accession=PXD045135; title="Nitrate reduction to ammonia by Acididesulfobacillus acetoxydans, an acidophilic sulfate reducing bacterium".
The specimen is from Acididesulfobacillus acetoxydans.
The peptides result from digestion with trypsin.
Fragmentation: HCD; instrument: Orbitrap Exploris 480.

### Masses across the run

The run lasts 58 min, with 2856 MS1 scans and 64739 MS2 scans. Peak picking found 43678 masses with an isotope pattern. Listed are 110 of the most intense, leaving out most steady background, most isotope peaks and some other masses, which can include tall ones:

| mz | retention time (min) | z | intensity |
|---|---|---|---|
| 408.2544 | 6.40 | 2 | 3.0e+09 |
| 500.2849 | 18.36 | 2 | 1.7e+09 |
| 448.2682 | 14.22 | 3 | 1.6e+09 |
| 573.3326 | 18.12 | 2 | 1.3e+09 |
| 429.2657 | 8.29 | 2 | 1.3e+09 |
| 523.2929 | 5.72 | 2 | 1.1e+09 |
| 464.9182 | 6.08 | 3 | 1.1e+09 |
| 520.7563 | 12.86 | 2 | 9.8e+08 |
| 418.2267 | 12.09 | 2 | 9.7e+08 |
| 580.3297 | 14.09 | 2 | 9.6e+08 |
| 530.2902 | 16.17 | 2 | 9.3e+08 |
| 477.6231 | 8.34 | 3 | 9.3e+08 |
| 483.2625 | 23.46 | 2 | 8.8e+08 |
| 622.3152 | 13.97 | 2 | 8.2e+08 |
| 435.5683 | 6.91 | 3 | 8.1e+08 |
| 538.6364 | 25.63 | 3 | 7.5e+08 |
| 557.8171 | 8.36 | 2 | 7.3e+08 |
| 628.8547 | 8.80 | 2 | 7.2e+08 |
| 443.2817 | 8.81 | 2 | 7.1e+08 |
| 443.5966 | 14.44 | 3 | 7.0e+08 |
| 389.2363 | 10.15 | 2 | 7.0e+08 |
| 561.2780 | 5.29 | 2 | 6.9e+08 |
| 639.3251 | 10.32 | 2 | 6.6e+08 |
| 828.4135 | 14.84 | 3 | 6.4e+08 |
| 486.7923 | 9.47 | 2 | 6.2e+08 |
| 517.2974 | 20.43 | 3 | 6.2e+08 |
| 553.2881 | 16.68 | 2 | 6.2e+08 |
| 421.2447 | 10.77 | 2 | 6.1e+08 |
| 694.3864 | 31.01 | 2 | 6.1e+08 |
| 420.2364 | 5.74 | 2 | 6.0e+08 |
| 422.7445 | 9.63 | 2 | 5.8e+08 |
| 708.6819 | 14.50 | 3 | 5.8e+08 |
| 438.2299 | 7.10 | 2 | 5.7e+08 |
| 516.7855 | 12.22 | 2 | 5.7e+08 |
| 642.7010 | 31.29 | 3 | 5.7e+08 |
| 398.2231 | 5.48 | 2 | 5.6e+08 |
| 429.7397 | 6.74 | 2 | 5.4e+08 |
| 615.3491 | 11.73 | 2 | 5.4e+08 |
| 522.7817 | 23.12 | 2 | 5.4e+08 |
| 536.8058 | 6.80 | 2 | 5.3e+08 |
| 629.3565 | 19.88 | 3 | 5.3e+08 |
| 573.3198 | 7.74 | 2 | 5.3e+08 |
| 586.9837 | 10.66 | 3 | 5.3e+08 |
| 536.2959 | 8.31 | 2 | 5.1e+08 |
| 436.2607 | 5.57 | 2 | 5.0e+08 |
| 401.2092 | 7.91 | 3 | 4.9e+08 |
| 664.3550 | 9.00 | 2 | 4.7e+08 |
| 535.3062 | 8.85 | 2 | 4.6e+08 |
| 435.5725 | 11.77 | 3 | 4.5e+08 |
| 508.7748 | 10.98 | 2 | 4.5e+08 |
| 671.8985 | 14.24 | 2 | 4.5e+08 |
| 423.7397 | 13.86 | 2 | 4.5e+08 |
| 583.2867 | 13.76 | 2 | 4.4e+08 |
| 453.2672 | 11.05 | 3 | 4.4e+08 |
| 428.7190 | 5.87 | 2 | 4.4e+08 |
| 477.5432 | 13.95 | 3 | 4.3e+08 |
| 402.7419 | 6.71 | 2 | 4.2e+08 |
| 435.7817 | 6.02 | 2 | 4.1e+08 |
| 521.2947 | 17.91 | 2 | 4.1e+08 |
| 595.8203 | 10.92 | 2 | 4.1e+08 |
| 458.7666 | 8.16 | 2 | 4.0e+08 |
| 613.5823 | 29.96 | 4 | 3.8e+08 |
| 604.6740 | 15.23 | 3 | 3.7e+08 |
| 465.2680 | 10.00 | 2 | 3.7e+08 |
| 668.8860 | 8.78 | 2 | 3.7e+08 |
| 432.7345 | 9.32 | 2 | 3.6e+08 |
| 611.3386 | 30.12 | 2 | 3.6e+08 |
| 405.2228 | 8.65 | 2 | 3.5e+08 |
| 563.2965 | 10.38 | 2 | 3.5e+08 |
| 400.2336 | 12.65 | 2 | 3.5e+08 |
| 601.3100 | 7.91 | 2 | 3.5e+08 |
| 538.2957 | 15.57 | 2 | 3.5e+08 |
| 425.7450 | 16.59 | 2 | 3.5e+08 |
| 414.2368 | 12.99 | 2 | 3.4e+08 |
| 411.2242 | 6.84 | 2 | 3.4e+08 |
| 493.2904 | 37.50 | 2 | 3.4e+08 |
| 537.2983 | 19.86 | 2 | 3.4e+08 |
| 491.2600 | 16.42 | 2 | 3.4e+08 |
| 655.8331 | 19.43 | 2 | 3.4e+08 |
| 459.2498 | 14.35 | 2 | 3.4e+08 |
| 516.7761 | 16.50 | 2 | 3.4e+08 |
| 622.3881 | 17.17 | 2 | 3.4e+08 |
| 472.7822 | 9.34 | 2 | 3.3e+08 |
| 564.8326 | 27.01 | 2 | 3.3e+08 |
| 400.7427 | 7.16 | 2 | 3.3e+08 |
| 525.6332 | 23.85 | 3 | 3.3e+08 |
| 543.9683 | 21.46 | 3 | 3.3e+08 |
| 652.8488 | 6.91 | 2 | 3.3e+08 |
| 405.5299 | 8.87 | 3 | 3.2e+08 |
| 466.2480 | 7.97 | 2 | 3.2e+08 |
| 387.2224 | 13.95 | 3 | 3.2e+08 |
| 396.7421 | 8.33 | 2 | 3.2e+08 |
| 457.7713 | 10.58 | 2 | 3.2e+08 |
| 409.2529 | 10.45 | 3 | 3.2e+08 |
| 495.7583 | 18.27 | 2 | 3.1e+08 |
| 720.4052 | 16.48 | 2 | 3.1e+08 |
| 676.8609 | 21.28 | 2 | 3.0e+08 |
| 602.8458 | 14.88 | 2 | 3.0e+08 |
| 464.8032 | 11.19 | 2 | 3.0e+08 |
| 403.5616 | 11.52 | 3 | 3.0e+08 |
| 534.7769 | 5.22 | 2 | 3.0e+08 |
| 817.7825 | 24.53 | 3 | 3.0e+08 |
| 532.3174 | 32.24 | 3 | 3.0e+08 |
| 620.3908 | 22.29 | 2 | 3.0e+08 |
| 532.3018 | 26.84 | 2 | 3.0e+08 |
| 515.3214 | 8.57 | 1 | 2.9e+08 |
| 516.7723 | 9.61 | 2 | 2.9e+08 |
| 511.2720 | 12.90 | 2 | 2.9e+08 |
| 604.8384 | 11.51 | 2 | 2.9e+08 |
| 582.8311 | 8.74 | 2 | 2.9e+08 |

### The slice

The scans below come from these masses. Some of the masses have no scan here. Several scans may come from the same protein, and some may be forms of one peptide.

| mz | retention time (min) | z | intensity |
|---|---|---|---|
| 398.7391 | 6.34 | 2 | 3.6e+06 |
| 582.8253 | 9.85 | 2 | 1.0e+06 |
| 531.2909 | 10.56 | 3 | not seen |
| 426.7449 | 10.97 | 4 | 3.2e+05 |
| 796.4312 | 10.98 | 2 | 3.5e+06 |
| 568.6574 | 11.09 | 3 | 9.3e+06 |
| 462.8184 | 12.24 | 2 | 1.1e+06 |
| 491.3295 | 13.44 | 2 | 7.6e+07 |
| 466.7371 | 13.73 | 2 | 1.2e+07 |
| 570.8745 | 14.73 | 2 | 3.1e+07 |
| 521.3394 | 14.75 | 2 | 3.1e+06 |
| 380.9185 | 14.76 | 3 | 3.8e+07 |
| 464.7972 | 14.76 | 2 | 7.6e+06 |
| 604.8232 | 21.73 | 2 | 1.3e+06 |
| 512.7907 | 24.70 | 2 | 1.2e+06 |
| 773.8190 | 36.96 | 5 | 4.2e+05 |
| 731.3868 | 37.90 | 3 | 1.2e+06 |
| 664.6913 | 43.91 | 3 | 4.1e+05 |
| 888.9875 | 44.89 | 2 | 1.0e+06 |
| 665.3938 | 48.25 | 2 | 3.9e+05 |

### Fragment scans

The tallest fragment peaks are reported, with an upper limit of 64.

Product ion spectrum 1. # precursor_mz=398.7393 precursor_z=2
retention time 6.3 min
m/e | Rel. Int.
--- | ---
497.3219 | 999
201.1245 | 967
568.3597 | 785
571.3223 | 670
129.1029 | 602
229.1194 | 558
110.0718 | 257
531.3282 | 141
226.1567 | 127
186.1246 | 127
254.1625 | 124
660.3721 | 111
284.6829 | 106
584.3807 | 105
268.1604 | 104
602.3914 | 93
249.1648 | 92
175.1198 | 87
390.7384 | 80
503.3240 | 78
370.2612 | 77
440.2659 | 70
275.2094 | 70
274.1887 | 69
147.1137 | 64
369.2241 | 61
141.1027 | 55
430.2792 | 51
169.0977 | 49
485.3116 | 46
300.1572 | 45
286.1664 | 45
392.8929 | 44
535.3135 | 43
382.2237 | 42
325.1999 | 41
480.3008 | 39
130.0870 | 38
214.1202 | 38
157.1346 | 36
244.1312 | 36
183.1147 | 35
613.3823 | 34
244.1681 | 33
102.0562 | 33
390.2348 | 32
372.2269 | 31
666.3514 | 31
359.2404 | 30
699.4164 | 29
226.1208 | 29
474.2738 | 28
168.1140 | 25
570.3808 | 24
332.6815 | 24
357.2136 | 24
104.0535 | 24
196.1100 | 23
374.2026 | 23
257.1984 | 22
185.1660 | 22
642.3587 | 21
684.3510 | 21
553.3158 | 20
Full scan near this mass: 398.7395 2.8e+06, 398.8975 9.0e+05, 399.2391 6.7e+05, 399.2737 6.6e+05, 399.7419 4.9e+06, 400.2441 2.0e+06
Annotated peaks:
mz,ion
129.1029,y1-H2O+
130.0870,y1-NH3+
141.1027,int AP-CO
147.1137,y1+
169.0977,int AP
201.1245,a2+
226.1567,y2-H2O+
229.1194,b2+
244.1681,y2+
249.1648,y4++
254.1625,int PR
284.6829,y5++
300.1572,b3+
325.1999,int APR
480.3008,y4-NH3+
497.3219,y4+
553.3158,b5+
568.3597,y5+
Candidate: DLAPRPK, probability 85%
Protein: tRNA (guanine-N(1)-)-methyltransferase (trmD, A0A8S0X0Q5)

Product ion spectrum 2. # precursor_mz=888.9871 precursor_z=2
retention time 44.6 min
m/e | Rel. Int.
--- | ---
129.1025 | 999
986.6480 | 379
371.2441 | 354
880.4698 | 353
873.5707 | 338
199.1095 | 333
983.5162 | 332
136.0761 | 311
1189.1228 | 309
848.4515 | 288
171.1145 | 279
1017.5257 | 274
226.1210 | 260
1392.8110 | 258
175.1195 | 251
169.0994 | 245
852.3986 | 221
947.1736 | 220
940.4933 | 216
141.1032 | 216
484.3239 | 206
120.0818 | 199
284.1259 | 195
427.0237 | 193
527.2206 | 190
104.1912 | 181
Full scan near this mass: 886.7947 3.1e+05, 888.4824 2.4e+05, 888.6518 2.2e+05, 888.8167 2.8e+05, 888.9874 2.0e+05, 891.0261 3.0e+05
Annotated peaks:
mz,ion
136.0761,Imm-Y
141.1032,int PA-CO
169.0994,int PA
171.1145,a2+
175.1195,y1+
199.1095,b2+
284.1259,int PAD
371.2441,y3+
484.3239,y4+
873.5707,y7+
880.4698,precursor-NH3++
986.6480,y8+
1392.8110,y11+
Candidate: TPADENYLYLLLPVR, probability 99%
Protein: Beta sliding clamp (DEACI_0452, A0A8S0VVM9)

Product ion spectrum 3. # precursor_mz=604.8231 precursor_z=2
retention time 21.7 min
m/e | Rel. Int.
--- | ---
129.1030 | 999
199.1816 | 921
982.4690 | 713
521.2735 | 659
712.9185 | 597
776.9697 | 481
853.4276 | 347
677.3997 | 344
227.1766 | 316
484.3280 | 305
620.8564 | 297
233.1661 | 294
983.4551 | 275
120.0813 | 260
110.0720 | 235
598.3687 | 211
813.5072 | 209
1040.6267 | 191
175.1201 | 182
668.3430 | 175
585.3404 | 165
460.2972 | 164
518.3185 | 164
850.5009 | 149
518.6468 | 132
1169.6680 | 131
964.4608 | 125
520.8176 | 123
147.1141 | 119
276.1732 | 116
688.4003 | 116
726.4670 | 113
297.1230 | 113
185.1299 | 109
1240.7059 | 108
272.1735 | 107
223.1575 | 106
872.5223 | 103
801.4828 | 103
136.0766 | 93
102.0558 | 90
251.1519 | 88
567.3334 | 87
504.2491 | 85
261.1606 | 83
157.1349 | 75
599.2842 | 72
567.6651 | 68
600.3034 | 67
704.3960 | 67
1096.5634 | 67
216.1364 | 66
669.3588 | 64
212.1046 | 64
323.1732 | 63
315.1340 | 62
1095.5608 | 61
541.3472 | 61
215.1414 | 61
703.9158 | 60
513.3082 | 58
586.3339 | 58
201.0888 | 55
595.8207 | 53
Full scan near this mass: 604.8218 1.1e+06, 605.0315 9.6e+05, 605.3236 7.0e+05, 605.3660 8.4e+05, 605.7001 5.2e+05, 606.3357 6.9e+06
Annotated peaks:
mz,ion
102.0558,Imm-E
120.0813,Imm-F
129.1030,y1-H2O+
136.0766,Imm-Y
147.1141,y1+
199.1816,a2+
227.1766,b2+
297.1230,int EGQ-H2O
315.1340,int EGQ
504.2491,y4-NH3+
521.2735,y4+
595.8207,precursor-H2O++
668.3430,y5+
853.4276,y7+
964.4608,y8-H2O+
982.4690,y8+
1095.5608,y9+
1096.5634,y9+ isotope
Candidate: LIEGQFPNYK, probability 99%
Protein: Beta sliding clamp (DEACI_0452, A0A8S0VVM9)
Probably co-isolated: IFKAIAEGGLSKNPVLR (3+, m/z 605.03): y1+ 175.1201, b2+ 261.1606, b4+ 460.2972, y4+ 484.3280, y5+ 598.3687, y6+ 726.4670, y10+ 1040.6267, y11+ 1169.6680, y12+ 1240.7059

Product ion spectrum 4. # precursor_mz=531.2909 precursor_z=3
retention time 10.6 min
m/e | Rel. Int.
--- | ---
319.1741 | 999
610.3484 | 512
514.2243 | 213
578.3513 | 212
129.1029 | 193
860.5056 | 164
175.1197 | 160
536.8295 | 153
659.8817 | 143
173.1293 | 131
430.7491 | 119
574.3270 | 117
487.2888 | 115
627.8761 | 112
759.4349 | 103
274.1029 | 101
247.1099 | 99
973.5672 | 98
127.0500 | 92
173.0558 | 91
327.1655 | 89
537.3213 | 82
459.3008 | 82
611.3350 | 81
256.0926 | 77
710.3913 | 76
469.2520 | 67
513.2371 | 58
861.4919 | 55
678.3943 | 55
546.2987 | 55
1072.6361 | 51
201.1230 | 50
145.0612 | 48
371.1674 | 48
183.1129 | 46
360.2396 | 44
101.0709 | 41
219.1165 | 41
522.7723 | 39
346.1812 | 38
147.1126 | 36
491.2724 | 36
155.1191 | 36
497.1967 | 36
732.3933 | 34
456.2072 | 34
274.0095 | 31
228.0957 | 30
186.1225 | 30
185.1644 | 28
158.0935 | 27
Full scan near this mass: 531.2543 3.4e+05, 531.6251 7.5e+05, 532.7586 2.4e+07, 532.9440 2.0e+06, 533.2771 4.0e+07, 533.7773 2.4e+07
Annotated peaks:
mz,ion
129.1029,y1-H2O+
145.0612,a2+
147.1126,y1+
173.0558,b2+
256.0926,b3-H2O+
274.1029,b3+
346.1812,int VM[Oxidation]V
360.2396,y3+
430.7491,y8++
456.2072,b5-CH4SO+
459.3008,y4+
487.2888,y9++
536.8295,y10++
574.3270,y5+
610.3484,y11++
627.8761,y12-CH4SO++
659.8817,y12++
710.3913,y13++
759.4349,y7+
860.5056,y8+
973.5672,y9+
1072.6361,y10+
Candidate: GDTVM[Oxidation]VITGKDVGRK, probability 99%
Protein: Large ribosomal subunit protein uL24 (rplX, A0A8S0WEI2)

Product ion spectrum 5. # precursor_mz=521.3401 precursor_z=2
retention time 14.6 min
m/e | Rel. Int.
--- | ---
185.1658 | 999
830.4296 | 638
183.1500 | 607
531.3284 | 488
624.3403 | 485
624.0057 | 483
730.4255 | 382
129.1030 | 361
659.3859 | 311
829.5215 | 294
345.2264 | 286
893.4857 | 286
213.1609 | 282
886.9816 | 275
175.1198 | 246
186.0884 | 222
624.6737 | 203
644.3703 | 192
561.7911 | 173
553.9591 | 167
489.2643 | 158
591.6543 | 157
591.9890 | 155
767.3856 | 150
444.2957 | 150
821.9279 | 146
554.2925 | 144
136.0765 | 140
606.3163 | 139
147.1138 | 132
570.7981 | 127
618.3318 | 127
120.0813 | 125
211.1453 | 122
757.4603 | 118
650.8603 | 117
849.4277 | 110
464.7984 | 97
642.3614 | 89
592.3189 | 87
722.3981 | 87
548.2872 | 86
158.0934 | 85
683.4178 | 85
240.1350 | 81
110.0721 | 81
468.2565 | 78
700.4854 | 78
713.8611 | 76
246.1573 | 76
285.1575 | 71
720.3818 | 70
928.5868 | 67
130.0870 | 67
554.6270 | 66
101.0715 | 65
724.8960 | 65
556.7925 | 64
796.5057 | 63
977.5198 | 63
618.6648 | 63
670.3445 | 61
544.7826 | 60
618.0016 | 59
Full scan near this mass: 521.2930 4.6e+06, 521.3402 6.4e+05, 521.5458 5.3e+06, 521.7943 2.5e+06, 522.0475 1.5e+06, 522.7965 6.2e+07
Annotated peaks:
mz,ion
129.1030,y1-H2O+
130.0870,y1-NH3+
147.1138,y1+
185.1658,a2+
213.1609,b2+
464.7984,y8++
683.4178,b6+
700.4854,y6+
796.5057,b7+
829.5215,y7+
928.5868,y8+
Candidate: IVEKVNIVK, probability 85%
Protein: Large ribosomal subunit protein uL24 (rplX, A0A8S0WEI2)

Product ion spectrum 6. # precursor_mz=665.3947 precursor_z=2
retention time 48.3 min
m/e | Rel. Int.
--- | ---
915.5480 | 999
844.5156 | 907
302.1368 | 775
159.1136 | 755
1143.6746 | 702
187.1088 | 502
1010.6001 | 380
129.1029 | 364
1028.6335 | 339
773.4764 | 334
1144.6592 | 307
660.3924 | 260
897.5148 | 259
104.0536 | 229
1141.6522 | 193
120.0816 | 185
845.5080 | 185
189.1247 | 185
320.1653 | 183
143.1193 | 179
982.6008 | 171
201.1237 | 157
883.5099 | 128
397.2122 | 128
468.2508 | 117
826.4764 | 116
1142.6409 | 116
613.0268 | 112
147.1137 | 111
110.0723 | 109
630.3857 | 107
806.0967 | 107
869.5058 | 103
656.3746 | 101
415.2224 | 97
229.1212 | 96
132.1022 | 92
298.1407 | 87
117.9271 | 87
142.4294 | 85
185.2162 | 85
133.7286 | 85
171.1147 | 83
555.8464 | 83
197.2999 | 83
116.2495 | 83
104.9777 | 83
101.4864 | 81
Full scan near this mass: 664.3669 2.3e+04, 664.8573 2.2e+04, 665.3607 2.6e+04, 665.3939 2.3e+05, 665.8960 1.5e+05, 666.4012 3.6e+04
Annotated peaks:
mz,ion
104.0536,Imm-M
132.1022,y1+
159.1136,a2+
171.1147,y2-H2O+
187.1088,b2+
189.1247,y2+
201.1237,int DL-CO
229.1212,int DL
302.1368,b3+
320.1653,y3+
397.2122,b4-H2O+
415.2224,b4+
468.2508,b5-H2O+
656.3746,precursor-H2O++
660.3924,y6+
773.4764,y7+
826.4764,b8+
844.5156,y8+
897.5148,b9+
915.5480,y9+
1010.6001,b10+
1028.6335,y10+
1141.6522,b11+
1143.6746,y11+
Candidate: SVDLAAIRALMGL, probability 90%
Protein: Cobyric acid synthase (cobQ, A0A8S0W8L8)

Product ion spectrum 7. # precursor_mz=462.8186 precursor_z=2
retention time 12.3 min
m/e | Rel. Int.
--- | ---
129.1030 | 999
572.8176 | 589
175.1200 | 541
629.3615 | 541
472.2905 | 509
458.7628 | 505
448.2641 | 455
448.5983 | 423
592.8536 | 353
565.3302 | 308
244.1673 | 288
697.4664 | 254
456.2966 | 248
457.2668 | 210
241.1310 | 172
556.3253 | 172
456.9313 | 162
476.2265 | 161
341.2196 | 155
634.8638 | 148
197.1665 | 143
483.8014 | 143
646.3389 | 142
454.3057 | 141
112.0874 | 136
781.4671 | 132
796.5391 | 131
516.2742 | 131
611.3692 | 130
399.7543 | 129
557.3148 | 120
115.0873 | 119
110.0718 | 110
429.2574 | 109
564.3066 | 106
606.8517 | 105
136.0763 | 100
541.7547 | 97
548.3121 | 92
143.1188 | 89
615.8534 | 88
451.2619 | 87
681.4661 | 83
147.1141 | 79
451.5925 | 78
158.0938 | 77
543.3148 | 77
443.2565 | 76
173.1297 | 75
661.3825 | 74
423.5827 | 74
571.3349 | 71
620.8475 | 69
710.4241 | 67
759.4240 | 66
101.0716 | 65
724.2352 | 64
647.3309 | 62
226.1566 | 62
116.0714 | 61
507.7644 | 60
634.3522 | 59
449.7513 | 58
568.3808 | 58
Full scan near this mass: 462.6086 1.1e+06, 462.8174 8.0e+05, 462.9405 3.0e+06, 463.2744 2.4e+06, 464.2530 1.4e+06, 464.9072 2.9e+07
Annotated peaks:
mz,ion
101.0716,Imm-Q
129.1030,y1-H2O+
147.1141,y1+
226.1566,b4-H2O++
244.1673,y2+
454.3057,precursor-NH3++
568.3808,b5+
681.4661,b6+
697.4664,y6+
796.5391,y7+
Candidate: KVLQVLPK, probability 65%
Protein: Large ribosomal subunit protein uL24 (rplX, A0A8S0WEI2), if the peptide is right

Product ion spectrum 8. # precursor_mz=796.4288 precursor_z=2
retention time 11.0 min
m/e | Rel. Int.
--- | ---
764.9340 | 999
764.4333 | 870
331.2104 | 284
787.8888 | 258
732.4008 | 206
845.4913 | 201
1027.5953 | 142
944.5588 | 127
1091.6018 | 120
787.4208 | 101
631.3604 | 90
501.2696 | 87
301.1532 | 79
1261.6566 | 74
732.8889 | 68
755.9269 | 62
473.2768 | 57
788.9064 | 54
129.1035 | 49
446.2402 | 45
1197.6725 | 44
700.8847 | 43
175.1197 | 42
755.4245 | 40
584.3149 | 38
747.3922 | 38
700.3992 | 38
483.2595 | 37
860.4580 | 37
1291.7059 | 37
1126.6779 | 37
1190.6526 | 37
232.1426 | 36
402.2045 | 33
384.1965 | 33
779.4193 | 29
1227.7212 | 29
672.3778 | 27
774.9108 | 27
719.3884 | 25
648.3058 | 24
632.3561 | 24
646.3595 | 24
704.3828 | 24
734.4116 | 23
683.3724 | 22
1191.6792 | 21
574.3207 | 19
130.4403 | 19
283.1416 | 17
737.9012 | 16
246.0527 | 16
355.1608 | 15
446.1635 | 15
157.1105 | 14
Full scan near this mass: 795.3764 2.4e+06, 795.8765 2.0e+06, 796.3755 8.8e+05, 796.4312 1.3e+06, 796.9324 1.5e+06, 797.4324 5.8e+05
Annotated peaks:
mz,ion
157.1105,y1-H2O+
175.1197,y1+
232.1426,y2+
283.1416,b3-H2O+
301.1532,b3+
331.2104,y3+
384.1965,b4-H2O+
402.2045,b4+
446.2402,y4+
473.2768,a5+
483.2595,b5-H2O+
501.2696,b5+
631.3604,y6+
646.3595,y12++
648.3058,b6+
683.3724,b7-CH4SO+
732.4008,y7+
764.4333,precursor-CH4SO++
764.9340,precursor-CH4SO++ isotope
787.4208,precursor-H2O++
845.4913,y8+
860.4580,b8+
944.5588,y9+
1027.5953,y10-CH4SO+
1091.6018,y10+
1190.6526,y11+
1227.7212,y12-CH4SO+
1261.6566,b12+
1291.7059,y12+
Candidate: KGDTVM[Oxidation]VITGKDVGR, probability 99%
Protein: Large ribosomal subunit protein uL24 (rplX, A0A8S0WEI2)

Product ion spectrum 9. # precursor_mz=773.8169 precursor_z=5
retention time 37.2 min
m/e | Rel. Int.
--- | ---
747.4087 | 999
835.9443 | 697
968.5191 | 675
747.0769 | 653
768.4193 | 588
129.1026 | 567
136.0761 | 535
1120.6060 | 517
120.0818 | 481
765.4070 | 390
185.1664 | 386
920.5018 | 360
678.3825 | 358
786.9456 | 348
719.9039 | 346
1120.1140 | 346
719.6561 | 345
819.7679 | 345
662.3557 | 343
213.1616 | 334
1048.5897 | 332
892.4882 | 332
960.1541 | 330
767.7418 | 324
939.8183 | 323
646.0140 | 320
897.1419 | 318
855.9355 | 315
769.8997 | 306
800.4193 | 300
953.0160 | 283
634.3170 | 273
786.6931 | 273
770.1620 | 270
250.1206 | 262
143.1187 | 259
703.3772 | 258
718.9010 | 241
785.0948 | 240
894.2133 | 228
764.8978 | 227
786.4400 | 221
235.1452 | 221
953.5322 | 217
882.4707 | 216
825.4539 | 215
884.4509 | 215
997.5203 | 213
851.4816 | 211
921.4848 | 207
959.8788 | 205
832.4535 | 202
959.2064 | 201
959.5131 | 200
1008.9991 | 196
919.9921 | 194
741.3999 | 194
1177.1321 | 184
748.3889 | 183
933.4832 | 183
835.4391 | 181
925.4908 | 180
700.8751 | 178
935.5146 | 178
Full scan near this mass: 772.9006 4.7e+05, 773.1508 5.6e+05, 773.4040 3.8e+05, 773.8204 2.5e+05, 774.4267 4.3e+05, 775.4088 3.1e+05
Annotated peaks:
mz,ion
120.0818,Imm-F
136.0761,Imm-Y
235.1452,a2+
678.3825,y12++
747.0769,y21+++
747.4087,y21+++ isotope
935.5146,y17++
959.2064,y27+++
1120.1140,y21++
1120.6060,y21++ isotope
Candidate: YVADPDALGSPDLVVIPGSKNTLADLRFLHDSGLAAR selected as M+1, probability 35%
Protein: Cobyric acid synthase (cobQ, A0A8S0W8L8), if the peptide is right

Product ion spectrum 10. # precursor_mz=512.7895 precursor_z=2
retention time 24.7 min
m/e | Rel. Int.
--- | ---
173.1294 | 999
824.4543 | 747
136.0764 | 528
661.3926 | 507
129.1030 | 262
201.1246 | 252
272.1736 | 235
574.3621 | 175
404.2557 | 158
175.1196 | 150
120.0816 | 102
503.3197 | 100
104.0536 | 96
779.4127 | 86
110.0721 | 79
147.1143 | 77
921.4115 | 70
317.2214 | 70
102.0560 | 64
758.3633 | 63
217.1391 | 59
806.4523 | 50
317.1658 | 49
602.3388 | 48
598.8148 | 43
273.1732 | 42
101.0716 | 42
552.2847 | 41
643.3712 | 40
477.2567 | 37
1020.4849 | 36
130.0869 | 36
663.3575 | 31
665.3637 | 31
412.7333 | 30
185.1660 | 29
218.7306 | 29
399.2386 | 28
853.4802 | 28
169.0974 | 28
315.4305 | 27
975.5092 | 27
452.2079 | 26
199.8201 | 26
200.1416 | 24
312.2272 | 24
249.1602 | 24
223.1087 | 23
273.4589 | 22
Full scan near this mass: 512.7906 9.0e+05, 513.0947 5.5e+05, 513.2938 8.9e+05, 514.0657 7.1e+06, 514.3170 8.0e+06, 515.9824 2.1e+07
Annotated peaks:
mz,ion
129.1030,y1-H2O+
130.0869,y1-NH3+
136.0764,Imm-Y
147.1143,y1+
173.1294,a2+
201.1246,b2+
317.2214,y3+
404.2557,y4+
412.7333,y8++
503.3197,y5+
574.3621,y6+
661.3926,y7+
806.4523,y8-H2O+
824.4543,y8+
Candidate: SLYSAVSGLK, probability 99%
Protein: Flagellar hook protein FlgE (DEACI_0212, A0A8S0X137)

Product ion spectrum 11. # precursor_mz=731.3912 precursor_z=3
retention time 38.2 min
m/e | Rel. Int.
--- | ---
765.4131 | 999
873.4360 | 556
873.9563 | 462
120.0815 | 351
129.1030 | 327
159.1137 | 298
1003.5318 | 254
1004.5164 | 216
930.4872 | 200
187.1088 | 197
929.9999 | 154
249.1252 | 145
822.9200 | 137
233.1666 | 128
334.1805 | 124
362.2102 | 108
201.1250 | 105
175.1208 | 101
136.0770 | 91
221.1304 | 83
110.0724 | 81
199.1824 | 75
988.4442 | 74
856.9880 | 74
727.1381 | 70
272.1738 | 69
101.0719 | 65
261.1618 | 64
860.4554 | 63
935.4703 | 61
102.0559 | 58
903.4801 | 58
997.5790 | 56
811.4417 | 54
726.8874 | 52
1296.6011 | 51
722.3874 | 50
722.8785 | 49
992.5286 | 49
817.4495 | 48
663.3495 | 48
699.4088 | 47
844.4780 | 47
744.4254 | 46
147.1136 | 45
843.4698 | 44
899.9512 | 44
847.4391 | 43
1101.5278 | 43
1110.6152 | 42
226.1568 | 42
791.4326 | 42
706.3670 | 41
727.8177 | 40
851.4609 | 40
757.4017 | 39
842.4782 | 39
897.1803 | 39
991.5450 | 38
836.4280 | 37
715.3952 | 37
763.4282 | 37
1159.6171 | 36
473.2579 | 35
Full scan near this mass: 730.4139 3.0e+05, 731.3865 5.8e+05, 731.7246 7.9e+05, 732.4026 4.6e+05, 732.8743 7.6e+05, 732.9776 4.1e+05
Annotated peaks:
mz,ion
101.0719,Imm-Q
102.0559,Imm-E
120.0815,Imm-F
159.1137,a2+
175.1208,y1+
187.1088,b2+
233.1666,int FL-CO
261.1618,int FL
334.1805,b3+
362.2102,int FLT
663.3495,b6+
765.4131,y13++
822.9200,y14++
873.4360,y15++
929.9999,y16++
991.5450,y8+
1003.5318,y17++
Candidate: SVFLTDPQAIESESMRLIR, probability 90%
Protein: Cobyric acid synthase (cobQ, A0A8S0W8L8)

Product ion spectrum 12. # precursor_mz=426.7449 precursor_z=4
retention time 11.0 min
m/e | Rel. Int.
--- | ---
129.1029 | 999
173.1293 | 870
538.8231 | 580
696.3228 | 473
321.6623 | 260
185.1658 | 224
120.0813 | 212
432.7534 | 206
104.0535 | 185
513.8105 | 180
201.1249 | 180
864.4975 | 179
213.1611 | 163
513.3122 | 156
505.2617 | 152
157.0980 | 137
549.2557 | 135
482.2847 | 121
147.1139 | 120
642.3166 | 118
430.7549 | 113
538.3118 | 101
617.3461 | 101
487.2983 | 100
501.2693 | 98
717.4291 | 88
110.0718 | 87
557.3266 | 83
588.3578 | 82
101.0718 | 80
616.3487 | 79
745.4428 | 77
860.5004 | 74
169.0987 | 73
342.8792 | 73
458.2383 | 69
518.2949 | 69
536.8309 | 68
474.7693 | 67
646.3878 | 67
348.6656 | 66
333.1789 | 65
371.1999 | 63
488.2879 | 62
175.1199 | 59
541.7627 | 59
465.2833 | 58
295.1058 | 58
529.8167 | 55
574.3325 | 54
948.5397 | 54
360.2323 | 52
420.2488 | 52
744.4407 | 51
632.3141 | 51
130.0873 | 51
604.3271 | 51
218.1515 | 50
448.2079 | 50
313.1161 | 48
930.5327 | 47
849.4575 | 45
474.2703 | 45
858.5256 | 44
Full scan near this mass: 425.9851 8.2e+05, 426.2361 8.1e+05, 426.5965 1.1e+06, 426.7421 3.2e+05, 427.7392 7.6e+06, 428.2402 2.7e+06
Relative to scan 4, this peptide measures about 112.10 Da heavier. Recurring here: scan 4's y1+, y3+, y5+, y8+, y8++, y9++ and y10++.
Annotated peaks:
mz,ion
104.0535,Imm-M
129.1029,y1-H2O+
130.0873,y1-NH3+
147.1139,y1+
169.0987,b2-NH3+
360.2323,y3+
430.7549,y8++
487.2983,y9++
501.2693,b5+
536.8309,y10++
574.3325,y5+
632.3141,b6+
860.5004,y8+
Candidate: KGDTVMVITGKDVGRK, probability 90%
Protein: Large ribosomal subunit protein uL24 (rplX, A0A8S0WEI2)
Probably co-isolated: TVLVFAKGDKAK (3+, m/z 426.26): b2+ 201.1249, y2+ 218.1515, y5+ 518.2949, y6+ 646.3878, y7+ 717.4291, y8+ 864.4975

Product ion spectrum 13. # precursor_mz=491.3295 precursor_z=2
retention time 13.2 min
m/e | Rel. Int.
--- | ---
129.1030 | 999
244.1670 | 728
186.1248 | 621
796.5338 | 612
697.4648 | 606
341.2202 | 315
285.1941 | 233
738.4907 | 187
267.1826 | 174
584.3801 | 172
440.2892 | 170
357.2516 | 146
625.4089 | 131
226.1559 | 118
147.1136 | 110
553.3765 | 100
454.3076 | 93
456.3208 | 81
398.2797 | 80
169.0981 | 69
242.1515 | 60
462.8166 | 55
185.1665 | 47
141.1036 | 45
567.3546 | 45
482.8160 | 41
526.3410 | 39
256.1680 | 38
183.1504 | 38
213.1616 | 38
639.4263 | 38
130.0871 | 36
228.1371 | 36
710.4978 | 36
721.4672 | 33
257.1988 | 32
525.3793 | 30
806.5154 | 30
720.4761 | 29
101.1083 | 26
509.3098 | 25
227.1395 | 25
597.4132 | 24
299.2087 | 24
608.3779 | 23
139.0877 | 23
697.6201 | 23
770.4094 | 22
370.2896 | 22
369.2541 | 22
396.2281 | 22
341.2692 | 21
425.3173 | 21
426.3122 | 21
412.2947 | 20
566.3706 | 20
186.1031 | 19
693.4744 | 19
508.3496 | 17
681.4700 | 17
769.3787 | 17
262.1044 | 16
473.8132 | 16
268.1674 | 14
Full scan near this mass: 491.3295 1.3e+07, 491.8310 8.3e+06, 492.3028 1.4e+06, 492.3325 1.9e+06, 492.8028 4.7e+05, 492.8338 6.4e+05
Annotated peaks:
mz,ion
101.1083,Imm-K
129.1030,y1-H2O+
130.0871,y1-NH3+
147.1136,y1+
169.0981,b2-NH3+
185.1665,int VL-CO
186.1248,b2+
213.1616,int VL
226.1559,y2-H2O+
227.1395,y2-NH3+
228.1371,int QV
242.1515,int LQ
244.1670,y2+
257.1988,a3+
267.1826,b3-H2O+
268.1674,b3-NH3+
285.1941,b3+
341.2202,int VLQ
357.2516,y3+
398.2797,b4+
440.2892,int VLQV
454.3076,y8-NH3++
456.3208,y4+
462.8166,y8++
482.8160,precursor-NH3++
509.3098,b5-NH3+
526.3410,b5+
567.3546,y5-NH3+
584.3801,y5+
597.4132,a6+
608.3779,b6-NH3+
625.4089,b6+
697.4648,y6+
710.4978,a7+
720.4761,b7-H2O+
721.4672,b7-NH3+
738.4907,b7+
796.5338,y7+
Candidate: GKVLQVLPK, probability 99%
Protein: Large ribosomal subunit protein uL24 (rplX, A0A8S0WEI2)

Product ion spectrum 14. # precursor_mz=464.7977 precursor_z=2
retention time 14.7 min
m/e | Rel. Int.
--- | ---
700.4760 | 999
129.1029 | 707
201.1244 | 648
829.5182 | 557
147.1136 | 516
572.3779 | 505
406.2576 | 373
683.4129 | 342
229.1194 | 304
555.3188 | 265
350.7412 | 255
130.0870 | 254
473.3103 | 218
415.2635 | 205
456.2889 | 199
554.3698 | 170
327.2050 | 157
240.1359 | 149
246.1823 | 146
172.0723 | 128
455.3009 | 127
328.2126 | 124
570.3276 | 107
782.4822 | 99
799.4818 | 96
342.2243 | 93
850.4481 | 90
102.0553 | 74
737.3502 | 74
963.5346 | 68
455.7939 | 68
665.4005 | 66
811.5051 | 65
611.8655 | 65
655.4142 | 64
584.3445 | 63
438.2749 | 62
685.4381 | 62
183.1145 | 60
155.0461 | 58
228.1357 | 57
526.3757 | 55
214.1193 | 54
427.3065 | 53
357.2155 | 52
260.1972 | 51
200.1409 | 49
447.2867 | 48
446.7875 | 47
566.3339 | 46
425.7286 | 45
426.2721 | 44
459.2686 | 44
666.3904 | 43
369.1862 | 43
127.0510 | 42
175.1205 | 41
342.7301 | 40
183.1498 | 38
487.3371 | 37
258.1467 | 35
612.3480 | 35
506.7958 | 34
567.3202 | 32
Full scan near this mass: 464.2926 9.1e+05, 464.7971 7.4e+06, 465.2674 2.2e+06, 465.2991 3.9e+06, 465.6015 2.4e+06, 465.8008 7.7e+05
Against scan 5, the neutral mass is about 113.08 Da lighter. The two peak together, so the shorter may have broken off the longer in the ion source. The peaks in common include scan 5's y1+, y6+ and y7+. Moved by the same mass: that scan's b6+ to 570.3276 (b5+ here), b7+ to 683.4129 (b6+ here).
Annotated peaks:
mz,ion
102.0553,Imm-E
129.1029,y1-H2O+
130.0870,y1-NH3+
147.1136,y1+
200.1409,int NI-CO
201.1244,a2+
214.1193,int VN
228.1357,int NI
229.1194,b2+
240.1359,int EK-H2O
246.1823,y2+
258.1467,int EK
327.2050,int VNI
342.2243,y6-NH3++
350.7412,y6++
357.2155,b3+
406.2576,y7-H2O++
415.2635,y7++
426.2721,int VNIV
438.2749,b4-H2O+
455.3009,y4-H2O+
455.7939,precursor-H2O++
456.2889,b4+
473.3103,y4+
570.3276,b5+
572.3779,y5+
655.4142,a6+
665.4005,b6-H2O+
666.3904,b6-NH3+
683.4129,b6+
700.4760,y6+
782.4822,b7+
811.5051,y7-H2O+
829.5182,y7+
Candidate: VEKVNIVK, probability 99%
Protein: Large ribosomal subunit protein uL24 (rplX, A0A8S0WEI2)

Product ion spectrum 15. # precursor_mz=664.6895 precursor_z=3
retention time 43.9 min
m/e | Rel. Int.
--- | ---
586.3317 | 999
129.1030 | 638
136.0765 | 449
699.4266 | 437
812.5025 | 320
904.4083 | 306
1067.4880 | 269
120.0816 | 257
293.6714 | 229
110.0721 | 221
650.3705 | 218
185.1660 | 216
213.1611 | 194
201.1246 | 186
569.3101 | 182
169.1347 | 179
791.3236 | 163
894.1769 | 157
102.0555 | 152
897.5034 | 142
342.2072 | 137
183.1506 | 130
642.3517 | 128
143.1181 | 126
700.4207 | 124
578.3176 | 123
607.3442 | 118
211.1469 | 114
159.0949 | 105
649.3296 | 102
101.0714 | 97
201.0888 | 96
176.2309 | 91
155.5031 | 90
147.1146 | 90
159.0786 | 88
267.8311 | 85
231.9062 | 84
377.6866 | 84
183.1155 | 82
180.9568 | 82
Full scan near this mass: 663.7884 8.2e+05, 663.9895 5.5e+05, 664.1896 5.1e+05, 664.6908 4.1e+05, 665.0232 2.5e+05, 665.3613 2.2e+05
Annotated peaks:
mz,ion
102.0555,Imm-E
136.0765,Imm-Y
183.1506,int LP-CO
211.1469,int LP
293.6714,y5++
569.3101,y5-NH3+
586.3317,y5+
699.4266,y6+
791.3236,b7+
812.5025,y7+
904.4083,b8+
1067.4880,b9+
Candidate: TPADENYLYLLLPVRTN, probability 90%
Protein: Beta sliding clamp (DEACI_0452, A0A8S0VVM9)

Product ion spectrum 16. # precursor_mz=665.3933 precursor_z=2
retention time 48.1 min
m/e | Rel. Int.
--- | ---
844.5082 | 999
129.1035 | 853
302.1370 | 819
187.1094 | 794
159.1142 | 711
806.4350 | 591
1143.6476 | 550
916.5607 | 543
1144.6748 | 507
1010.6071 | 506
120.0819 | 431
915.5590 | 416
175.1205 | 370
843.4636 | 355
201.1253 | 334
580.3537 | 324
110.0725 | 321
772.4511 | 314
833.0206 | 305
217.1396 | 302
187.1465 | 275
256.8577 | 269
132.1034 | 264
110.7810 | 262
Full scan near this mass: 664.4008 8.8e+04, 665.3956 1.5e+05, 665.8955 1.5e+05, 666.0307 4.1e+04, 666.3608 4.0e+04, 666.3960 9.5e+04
Same precursor as scan 6 and at about the same time. Recurring here: scan 6's b2+, b3+, b10+, y1+, y8+ and y9+.
Annotated peaks:
mz,ion
132.1034,y1+
159.1142,a2+
187.1094,b2+
302.1370,b3+
844.5082,y8+
915.5590,y9+
1010.6071,b10+
1143.6476,y11+
Candidate: SVDLAAIRALMGL, probability 90%
Protein: Cobyric acid synthase (cobQ, A0A8S0W8L8)

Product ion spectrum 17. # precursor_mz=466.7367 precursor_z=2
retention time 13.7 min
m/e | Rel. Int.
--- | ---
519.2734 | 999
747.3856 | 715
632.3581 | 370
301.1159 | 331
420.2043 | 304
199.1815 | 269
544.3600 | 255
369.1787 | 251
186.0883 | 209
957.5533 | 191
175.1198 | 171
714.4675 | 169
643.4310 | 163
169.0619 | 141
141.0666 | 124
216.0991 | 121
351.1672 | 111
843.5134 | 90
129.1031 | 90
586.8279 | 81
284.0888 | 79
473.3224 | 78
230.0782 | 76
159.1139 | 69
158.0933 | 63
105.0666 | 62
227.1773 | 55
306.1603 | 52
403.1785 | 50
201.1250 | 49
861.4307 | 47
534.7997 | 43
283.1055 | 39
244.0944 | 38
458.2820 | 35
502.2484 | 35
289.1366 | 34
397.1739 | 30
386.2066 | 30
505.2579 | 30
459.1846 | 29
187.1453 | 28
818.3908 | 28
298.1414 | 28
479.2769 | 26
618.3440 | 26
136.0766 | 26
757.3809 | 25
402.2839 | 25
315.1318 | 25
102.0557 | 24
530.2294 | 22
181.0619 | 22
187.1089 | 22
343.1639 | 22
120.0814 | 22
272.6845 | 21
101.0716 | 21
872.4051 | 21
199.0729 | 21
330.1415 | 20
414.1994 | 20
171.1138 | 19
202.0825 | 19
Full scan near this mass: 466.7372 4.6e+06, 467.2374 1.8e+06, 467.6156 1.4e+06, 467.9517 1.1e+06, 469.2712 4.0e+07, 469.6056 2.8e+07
Annotated peaks:
mz,ion
158.0933,a2+
169.0619,b2-NH3+
175.1198,y1+
186.0883,b2+
202.0825,int ND-CO
230.0782,int ND
283.1055,b3-H2O+
284.0888,b3-NH3+
289.1366,y2-NH3+
301.1159,b3+
306.1603,y2+
343.1639,int NDI
386.2066,a4+
397.1739,b4-NH3+
403.1785,y3-NH3+
414.1994,b4+
420.2043,y3+
502.2484,y4-NH3+
519.2734,y4+
632.3581,y5+
747.3856,y6+
861.4307,y7+
Candidate: ANDIVNMR, probability 99%
Protein: Cobyric acid synthase (cobQ, A0A8S0W8L8)
Probably co-isolated: LISQNEAVAAVKR (3+, m/z 466.94): b2+ 227.1773, y3+ 402.2839, y4+ 473.3224, y5+ 544.3600, y6+ 643.4310, y7+ 714.4675, y8+ 843.5134, y9+ 957.5533

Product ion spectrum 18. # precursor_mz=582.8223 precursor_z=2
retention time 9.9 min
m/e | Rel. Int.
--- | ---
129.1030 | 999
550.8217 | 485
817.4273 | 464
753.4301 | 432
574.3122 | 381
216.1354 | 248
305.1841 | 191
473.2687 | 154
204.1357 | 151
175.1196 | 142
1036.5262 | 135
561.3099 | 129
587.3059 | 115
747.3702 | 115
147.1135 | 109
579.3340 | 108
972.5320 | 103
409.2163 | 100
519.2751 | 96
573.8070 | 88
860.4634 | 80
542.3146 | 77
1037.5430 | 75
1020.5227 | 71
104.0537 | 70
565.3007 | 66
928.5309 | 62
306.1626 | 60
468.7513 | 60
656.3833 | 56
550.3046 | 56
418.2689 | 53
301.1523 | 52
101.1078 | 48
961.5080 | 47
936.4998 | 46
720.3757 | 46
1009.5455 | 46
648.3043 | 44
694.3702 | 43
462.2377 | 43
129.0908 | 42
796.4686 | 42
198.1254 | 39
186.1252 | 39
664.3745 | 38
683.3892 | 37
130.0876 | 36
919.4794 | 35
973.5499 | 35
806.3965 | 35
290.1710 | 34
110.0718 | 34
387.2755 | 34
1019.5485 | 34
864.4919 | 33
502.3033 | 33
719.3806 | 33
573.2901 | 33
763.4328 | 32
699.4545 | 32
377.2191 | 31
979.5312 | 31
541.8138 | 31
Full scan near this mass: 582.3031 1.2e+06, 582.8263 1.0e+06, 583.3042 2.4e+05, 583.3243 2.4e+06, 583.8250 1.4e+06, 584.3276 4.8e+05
Compared with scan 8, this peptide measures about 427.21 Da lighter. Shared peaks include scan 8's b3+, b6+ and b8+. Moved by the same mass: that scan's y7+ to 305.1841 (y3+ here), y8+ to 418.2689 (y4+ here), y10+ to 664.3745 (y6+ here), y12+ to 864.4919 (y8+ here).
Annotated peaks:
mz,ion
101.1078,a1+
104.0537,Imm-M
129.1030,y1-H2O+
130.0876,y1-NH3+
147.1135,y1+
186.1252,b2+
204.1357,y2+
301.1523,b3+
305.1841,y3+
418.2689,y4+
550.8217,precursor-CH4SO++
574.3122,precursor-NH3++
648.3043,b6+
664.3745,y6+
719.3806,a7+
747.3702,b7+
860.4634,b8+
864.4919,y8+
961.5080,b9+
Candidate: KGDTVM[Oxidation]VITGK, probability 99%
Protein: Large ribosomal subunit protein uL24 (rplX, A0A8S0WEI2)

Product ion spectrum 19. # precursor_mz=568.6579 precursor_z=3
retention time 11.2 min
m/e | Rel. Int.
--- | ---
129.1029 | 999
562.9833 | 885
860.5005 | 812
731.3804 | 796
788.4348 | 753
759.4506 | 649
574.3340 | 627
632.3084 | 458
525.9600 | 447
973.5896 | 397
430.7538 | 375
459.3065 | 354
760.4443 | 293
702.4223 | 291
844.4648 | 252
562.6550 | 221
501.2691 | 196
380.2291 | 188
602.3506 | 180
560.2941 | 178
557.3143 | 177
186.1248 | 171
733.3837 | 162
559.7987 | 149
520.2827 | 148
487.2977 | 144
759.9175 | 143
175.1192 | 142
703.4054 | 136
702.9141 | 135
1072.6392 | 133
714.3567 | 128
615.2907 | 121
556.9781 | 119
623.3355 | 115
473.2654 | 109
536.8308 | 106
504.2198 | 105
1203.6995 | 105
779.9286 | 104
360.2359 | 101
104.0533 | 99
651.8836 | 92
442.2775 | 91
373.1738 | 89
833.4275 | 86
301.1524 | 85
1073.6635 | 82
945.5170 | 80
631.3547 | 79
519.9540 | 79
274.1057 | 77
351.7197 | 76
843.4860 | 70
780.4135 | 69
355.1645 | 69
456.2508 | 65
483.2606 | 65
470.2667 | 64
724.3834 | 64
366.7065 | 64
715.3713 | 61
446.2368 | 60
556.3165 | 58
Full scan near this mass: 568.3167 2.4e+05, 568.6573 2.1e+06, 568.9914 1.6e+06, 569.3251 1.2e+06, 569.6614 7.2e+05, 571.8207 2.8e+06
The same neutral mass as scan 12, in a different charge state and at about the same time. The peaks in common include scan 12's b5+, b6+, y3+, y5+, y8+, y8++, y9++ and y10++.
Annotated peaks:
mz,ion
104.0533,Imm-M
129.1029,y1-H2O+
186.1248,b2+
274.1057,int GDT
301.1524,b3+
351.7197,y6++
360.2359,y3+
373.1738,int GDTV
380.2291,y7++
430.7538,y8++
442.2775,y4-NH3+
459.3065,y4+
473.2654,b9++
483.2606,b5-H2O+
487.2977,y9++
501.2691,b5+
525.9600,y15+++
536.8308,y10++
562.6550,precursor-H2O+++
562.9833,precursor-NH3+++
574.3340,y5+
602.3506,y11++
615.2907,b6-NH3+
623.3355,b12++
632.3084,b6+
651.8836,y12++
702.4223,y6+
714.3567,b7-NH3+
731.3804,b7+
759.4506,y7+
759.9175,y14++
779.9286,y15-NH3++
788.4348,y15++
844.4648,b8+
860.5005,y8+
945.5170,b9+
973.5896,y9+
1203.6995,y11+
Candidate: KGDTVMVITGKDVGRK, probability 99%
Protein: Large ribosomal subunit protein uL24 (rplX, A0A8S0WEI2)

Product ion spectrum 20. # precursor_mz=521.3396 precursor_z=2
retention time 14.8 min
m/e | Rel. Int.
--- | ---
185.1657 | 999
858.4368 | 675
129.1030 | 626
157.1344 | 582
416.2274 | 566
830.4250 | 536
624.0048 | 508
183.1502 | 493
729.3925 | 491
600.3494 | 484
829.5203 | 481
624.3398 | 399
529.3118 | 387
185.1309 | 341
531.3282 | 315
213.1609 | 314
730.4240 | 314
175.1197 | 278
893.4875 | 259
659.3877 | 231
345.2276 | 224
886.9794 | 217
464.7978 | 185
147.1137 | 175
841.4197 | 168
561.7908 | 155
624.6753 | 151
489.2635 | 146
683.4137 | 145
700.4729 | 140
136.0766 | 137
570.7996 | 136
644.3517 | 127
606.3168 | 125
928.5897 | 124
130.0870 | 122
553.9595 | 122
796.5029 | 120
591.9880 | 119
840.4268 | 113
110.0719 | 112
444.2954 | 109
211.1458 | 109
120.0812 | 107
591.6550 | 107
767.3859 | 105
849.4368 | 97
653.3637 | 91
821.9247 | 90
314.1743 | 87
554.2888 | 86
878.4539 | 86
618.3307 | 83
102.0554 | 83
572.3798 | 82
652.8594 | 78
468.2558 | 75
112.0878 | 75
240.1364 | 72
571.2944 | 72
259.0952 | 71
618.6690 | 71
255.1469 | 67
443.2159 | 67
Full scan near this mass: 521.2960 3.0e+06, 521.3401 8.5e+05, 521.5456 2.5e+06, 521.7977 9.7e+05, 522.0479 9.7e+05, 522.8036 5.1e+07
Same precursor as scan 5 and at about the same time. The peaks in common include scan 5's b2+, b6+, b7+, y1+, y6+, y7+, y8+ and y8++.
Annotated peaks:
mz,ion
102.0554,Imm-E
129.1030,y1-H2O+
130.0870,y1-NH3+
147.1137,y1+
185.1657,a2+
213.1609,b2+
464.7978,y8++
572.3798,y5+
683.4137,b6+
700.4729,y6+
796.5029,b7+
829.5203,y7+
928.5897,y8+
Candidate: IVEKVNIVK, probability 99%
Protein: Large ribosomal subunit protein uL24 (rplX, A0A8S0WEI2)

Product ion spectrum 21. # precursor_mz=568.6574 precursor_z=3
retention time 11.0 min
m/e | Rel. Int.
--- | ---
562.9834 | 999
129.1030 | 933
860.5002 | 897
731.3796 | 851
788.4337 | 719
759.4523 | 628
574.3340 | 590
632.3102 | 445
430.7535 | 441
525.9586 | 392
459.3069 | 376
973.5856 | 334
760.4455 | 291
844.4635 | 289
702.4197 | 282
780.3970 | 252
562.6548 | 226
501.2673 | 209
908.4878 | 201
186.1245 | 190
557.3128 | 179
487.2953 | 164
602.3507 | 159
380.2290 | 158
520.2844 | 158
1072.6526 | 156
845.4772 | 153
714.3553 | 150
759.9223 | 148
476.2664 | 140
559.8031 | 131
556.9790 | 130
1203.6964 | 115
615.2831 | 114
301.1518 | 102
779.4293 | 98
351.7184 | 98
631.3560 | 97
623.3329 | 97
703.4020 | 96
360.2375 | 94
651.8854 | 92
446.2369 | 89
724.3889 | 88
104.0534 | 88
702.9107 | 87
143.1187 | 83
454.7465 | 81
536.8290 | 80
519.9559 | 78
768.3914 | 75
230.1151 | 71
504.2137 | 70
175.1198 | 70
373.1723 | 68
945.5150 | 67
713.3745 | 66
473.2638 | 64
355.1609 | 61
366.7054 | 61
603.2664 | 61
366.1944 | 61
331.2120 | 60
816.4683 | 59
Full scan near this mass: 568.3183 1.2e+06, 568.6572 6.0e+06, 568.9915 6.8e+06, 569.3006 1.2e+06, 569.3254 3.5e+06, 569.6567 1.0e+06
The same neutral mass as scan 12, at another charge and at about the same time. Recurring here: that scan's b5+, b6+, y3+, y5+, y8+, y8++, y9++ and y10++.
Annotated peaks:
mz,ion
104.0534,Imm-M
129.1030,y1-H2O+
186.1245,b2+
301.1518,b3+
351.7184,y6++
360.2375,y3+
366.1944,b7++
373.1723,int GDTV
380.2290,y7++
430.7535,y8++
459.3069,y4+
473.2638,b9++
487.2953,y9++
501.2673,b5+
525.9586,y15+++
536.8290,y10++
557.3128,y5-NH3+
562.6548,precursor-H2O+++
562.9834,precursor-NH3+++
574.3340,y5+
602.3507,y11++
615.2831,b6-NH3+
623.3329,b12++
632.3102,b6+
651.8854,y12++
713.3745,b7-H2O+
714.3553,b7-NH3+
731.3796,b7+
759.4523,y7+
759.9223,y14++
779.4293,b15++
788.4337,y15++
816.4683,a8+
844.4635,b8+
860.5002,y8+
945.5150,b9+
973.5856,y9+
1072.6526,y10+
1203.6964,y11+
Candidate: KGDTVMVITGKDVGRK, probability 99%
Protein: Large ribosomal subunit protein uL24 (rplX, A0A8S0WEI2)

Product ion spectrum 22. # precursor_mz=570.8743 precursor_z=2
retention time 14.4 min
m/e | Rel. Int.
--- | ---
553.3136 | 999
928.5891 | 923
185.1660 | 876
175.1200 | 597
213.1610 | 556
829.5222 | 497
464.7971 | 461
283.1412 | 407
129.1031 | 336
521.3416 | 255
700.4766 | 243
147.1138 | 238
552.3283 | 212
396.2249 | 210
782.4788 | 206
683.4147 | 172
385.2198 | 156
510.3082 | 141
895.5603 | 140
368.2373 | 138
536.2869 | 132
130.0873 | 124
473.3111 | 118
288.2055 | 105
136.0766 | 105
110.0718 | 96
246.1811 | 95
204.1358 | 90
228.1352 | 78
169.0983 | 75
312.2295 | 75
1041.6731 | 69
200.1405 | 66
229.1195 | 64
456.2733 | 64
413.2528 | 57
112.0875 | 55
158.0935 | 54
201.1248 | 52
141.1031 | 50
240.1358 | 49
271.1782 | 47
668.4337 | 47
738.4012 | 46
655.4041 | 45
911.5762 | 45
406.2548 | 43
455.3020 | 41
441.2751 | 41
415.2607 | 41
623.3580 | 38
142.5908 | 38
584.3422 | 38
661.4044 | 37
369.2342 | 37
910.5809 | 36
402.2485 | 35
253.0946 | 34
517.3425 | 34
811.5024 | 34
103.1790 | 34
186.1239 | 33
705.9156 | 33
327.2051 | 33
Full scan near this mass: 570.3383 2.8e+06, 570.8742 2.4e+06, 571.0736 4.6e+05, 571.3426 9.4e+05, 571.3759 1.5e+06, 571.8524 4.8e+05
Relative to scan 5, this peptide measures about 99.07 Da heavier. The two peak together, so the shorter may have broken off the longer in the ion source. The peaks in common include that scan's y1+, y6+, y7+, y8+ and y8++. Moved by the same mass: that scan's b2+ to 312.2295 (b3+ here), b6+ to 782.4788 (b7+ here), b7+ to 895.5603 (b8+ here).
Annotated peaks:
mz,ion
129.1031,y1-H2O+
130.0873,y1-NH3+
147.1138,y1+
185.1660,a2+
200.1405,int NI-CO
201.1248,int VE-CO
213.1610,b2+
228.1352,int NI
229.1195,int VE
246.1811,y2+
312.2295,b3+
327.2051,int VNI
406.2548,y7-H2O++
415.2607,y7++
441.2751,b4+
455.3020,y4-H2O+
464.7971,y8++
473.3111,y4+
521.3416,y9++
668.4337,b6+
700.4766,y6+
782.4788,b7+
811.5024,y7-H2O+
829.5222,y7+
895.5603,b8+
910.5809,y8-H2O+
928.5891,y8+
1041.6731,y9+
Candidate: VIVEKVNIVK, probability 99%
Protein: Large ribosomal subunit protein uL24 (rplX, A0A8S0WEI2)

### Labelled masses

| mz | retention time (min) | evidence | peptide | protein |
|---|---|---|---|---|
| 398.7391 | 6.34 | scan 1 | DLAPRPK | trmD |
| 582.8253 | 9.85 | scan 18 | KGDTVM[Oxidation]VITGK | rplX |
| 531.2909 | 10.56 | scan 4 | GDTVM[Oxidation]VITGKDVGRK | rplX |
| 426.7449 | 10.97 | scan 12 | KGDTVMVITGKDVGRK | rplX |
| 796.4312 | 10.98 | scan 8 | KGDTVM[Oxidation]VITGKDVGR | rplX |
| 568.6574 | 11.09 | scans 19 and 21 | KGDTVMVITGKDVGRK | rplX |
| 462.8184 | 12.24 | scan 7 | KVLQVLPK (uncertain) | rplX, if the peptide is right |
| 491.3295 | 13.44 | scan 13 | GKVLQVLPK | rplX |
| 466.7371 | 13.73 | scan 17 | ANDIVNMR | cobQ |
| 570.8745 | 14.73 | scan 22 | VIVEKVNIVK | rplX |
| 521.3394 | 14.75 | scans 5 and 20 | IVEKVNIVK | rplX |
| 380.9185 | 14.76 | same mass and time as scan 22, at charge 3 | VIVEKVNIVK | rplX |
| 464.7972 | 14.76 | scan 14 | VEKVNIVK | rplX |
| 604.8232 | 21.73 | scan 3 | LIEGQFPNYK | Beta sliding clamp (A0A8S0VVM9) |
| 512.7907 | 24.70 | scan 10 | SLYSAVSGLK | Flagellar hook protein FlgE (A0A8S0X137) |
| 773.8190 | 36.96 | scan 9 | YVADPDALGSPDLVVIPGSKNTLADLRFLHDSGLAAR selected as M+1 (only a guess) | cobQ, if the peptide is right |
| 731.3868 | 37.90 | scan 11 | SVFLTDPQAIESESMRLIR | cobQ |
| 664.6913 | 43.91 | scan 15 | TPADENYLYLLLPVRTN | Beta sliding clamp (A0A8S0VVM9) |
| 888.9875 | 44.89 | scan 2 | TPADENYLYLLLPVR | Beta sliding clamp (A0A8S0VVM9) |
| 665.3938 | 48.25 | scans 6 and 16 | SVDLAAIRALMGL | cobQ |

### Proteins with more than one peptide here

- Scans 2, 3 and 15: 3 peptides of Beta sliding clamp (DEACI_0452, A0A8S0VVM9). These scans cover residues 235-244 and 352-368 of its 368 residues.
- Scans 4, 5, 8, 12, 13, 14, 18, 19, 20, 21 and 22: 8 peptides of Large ribosomal subunit protein uL24 (rplX, A0A8S0WEI2). These scans cover residues 12-36 and 40-49 of its 111 residues. Scan 7 may belong here too.
- Scans 6, 11, 16 and 17: 3 peptides of Cobyric acid synthase (cobQ, A0A8S0W8L8). These scans cover residues 2-20, 357-364 and 719-731 of its 731 residues. Scan 9 may belong here too.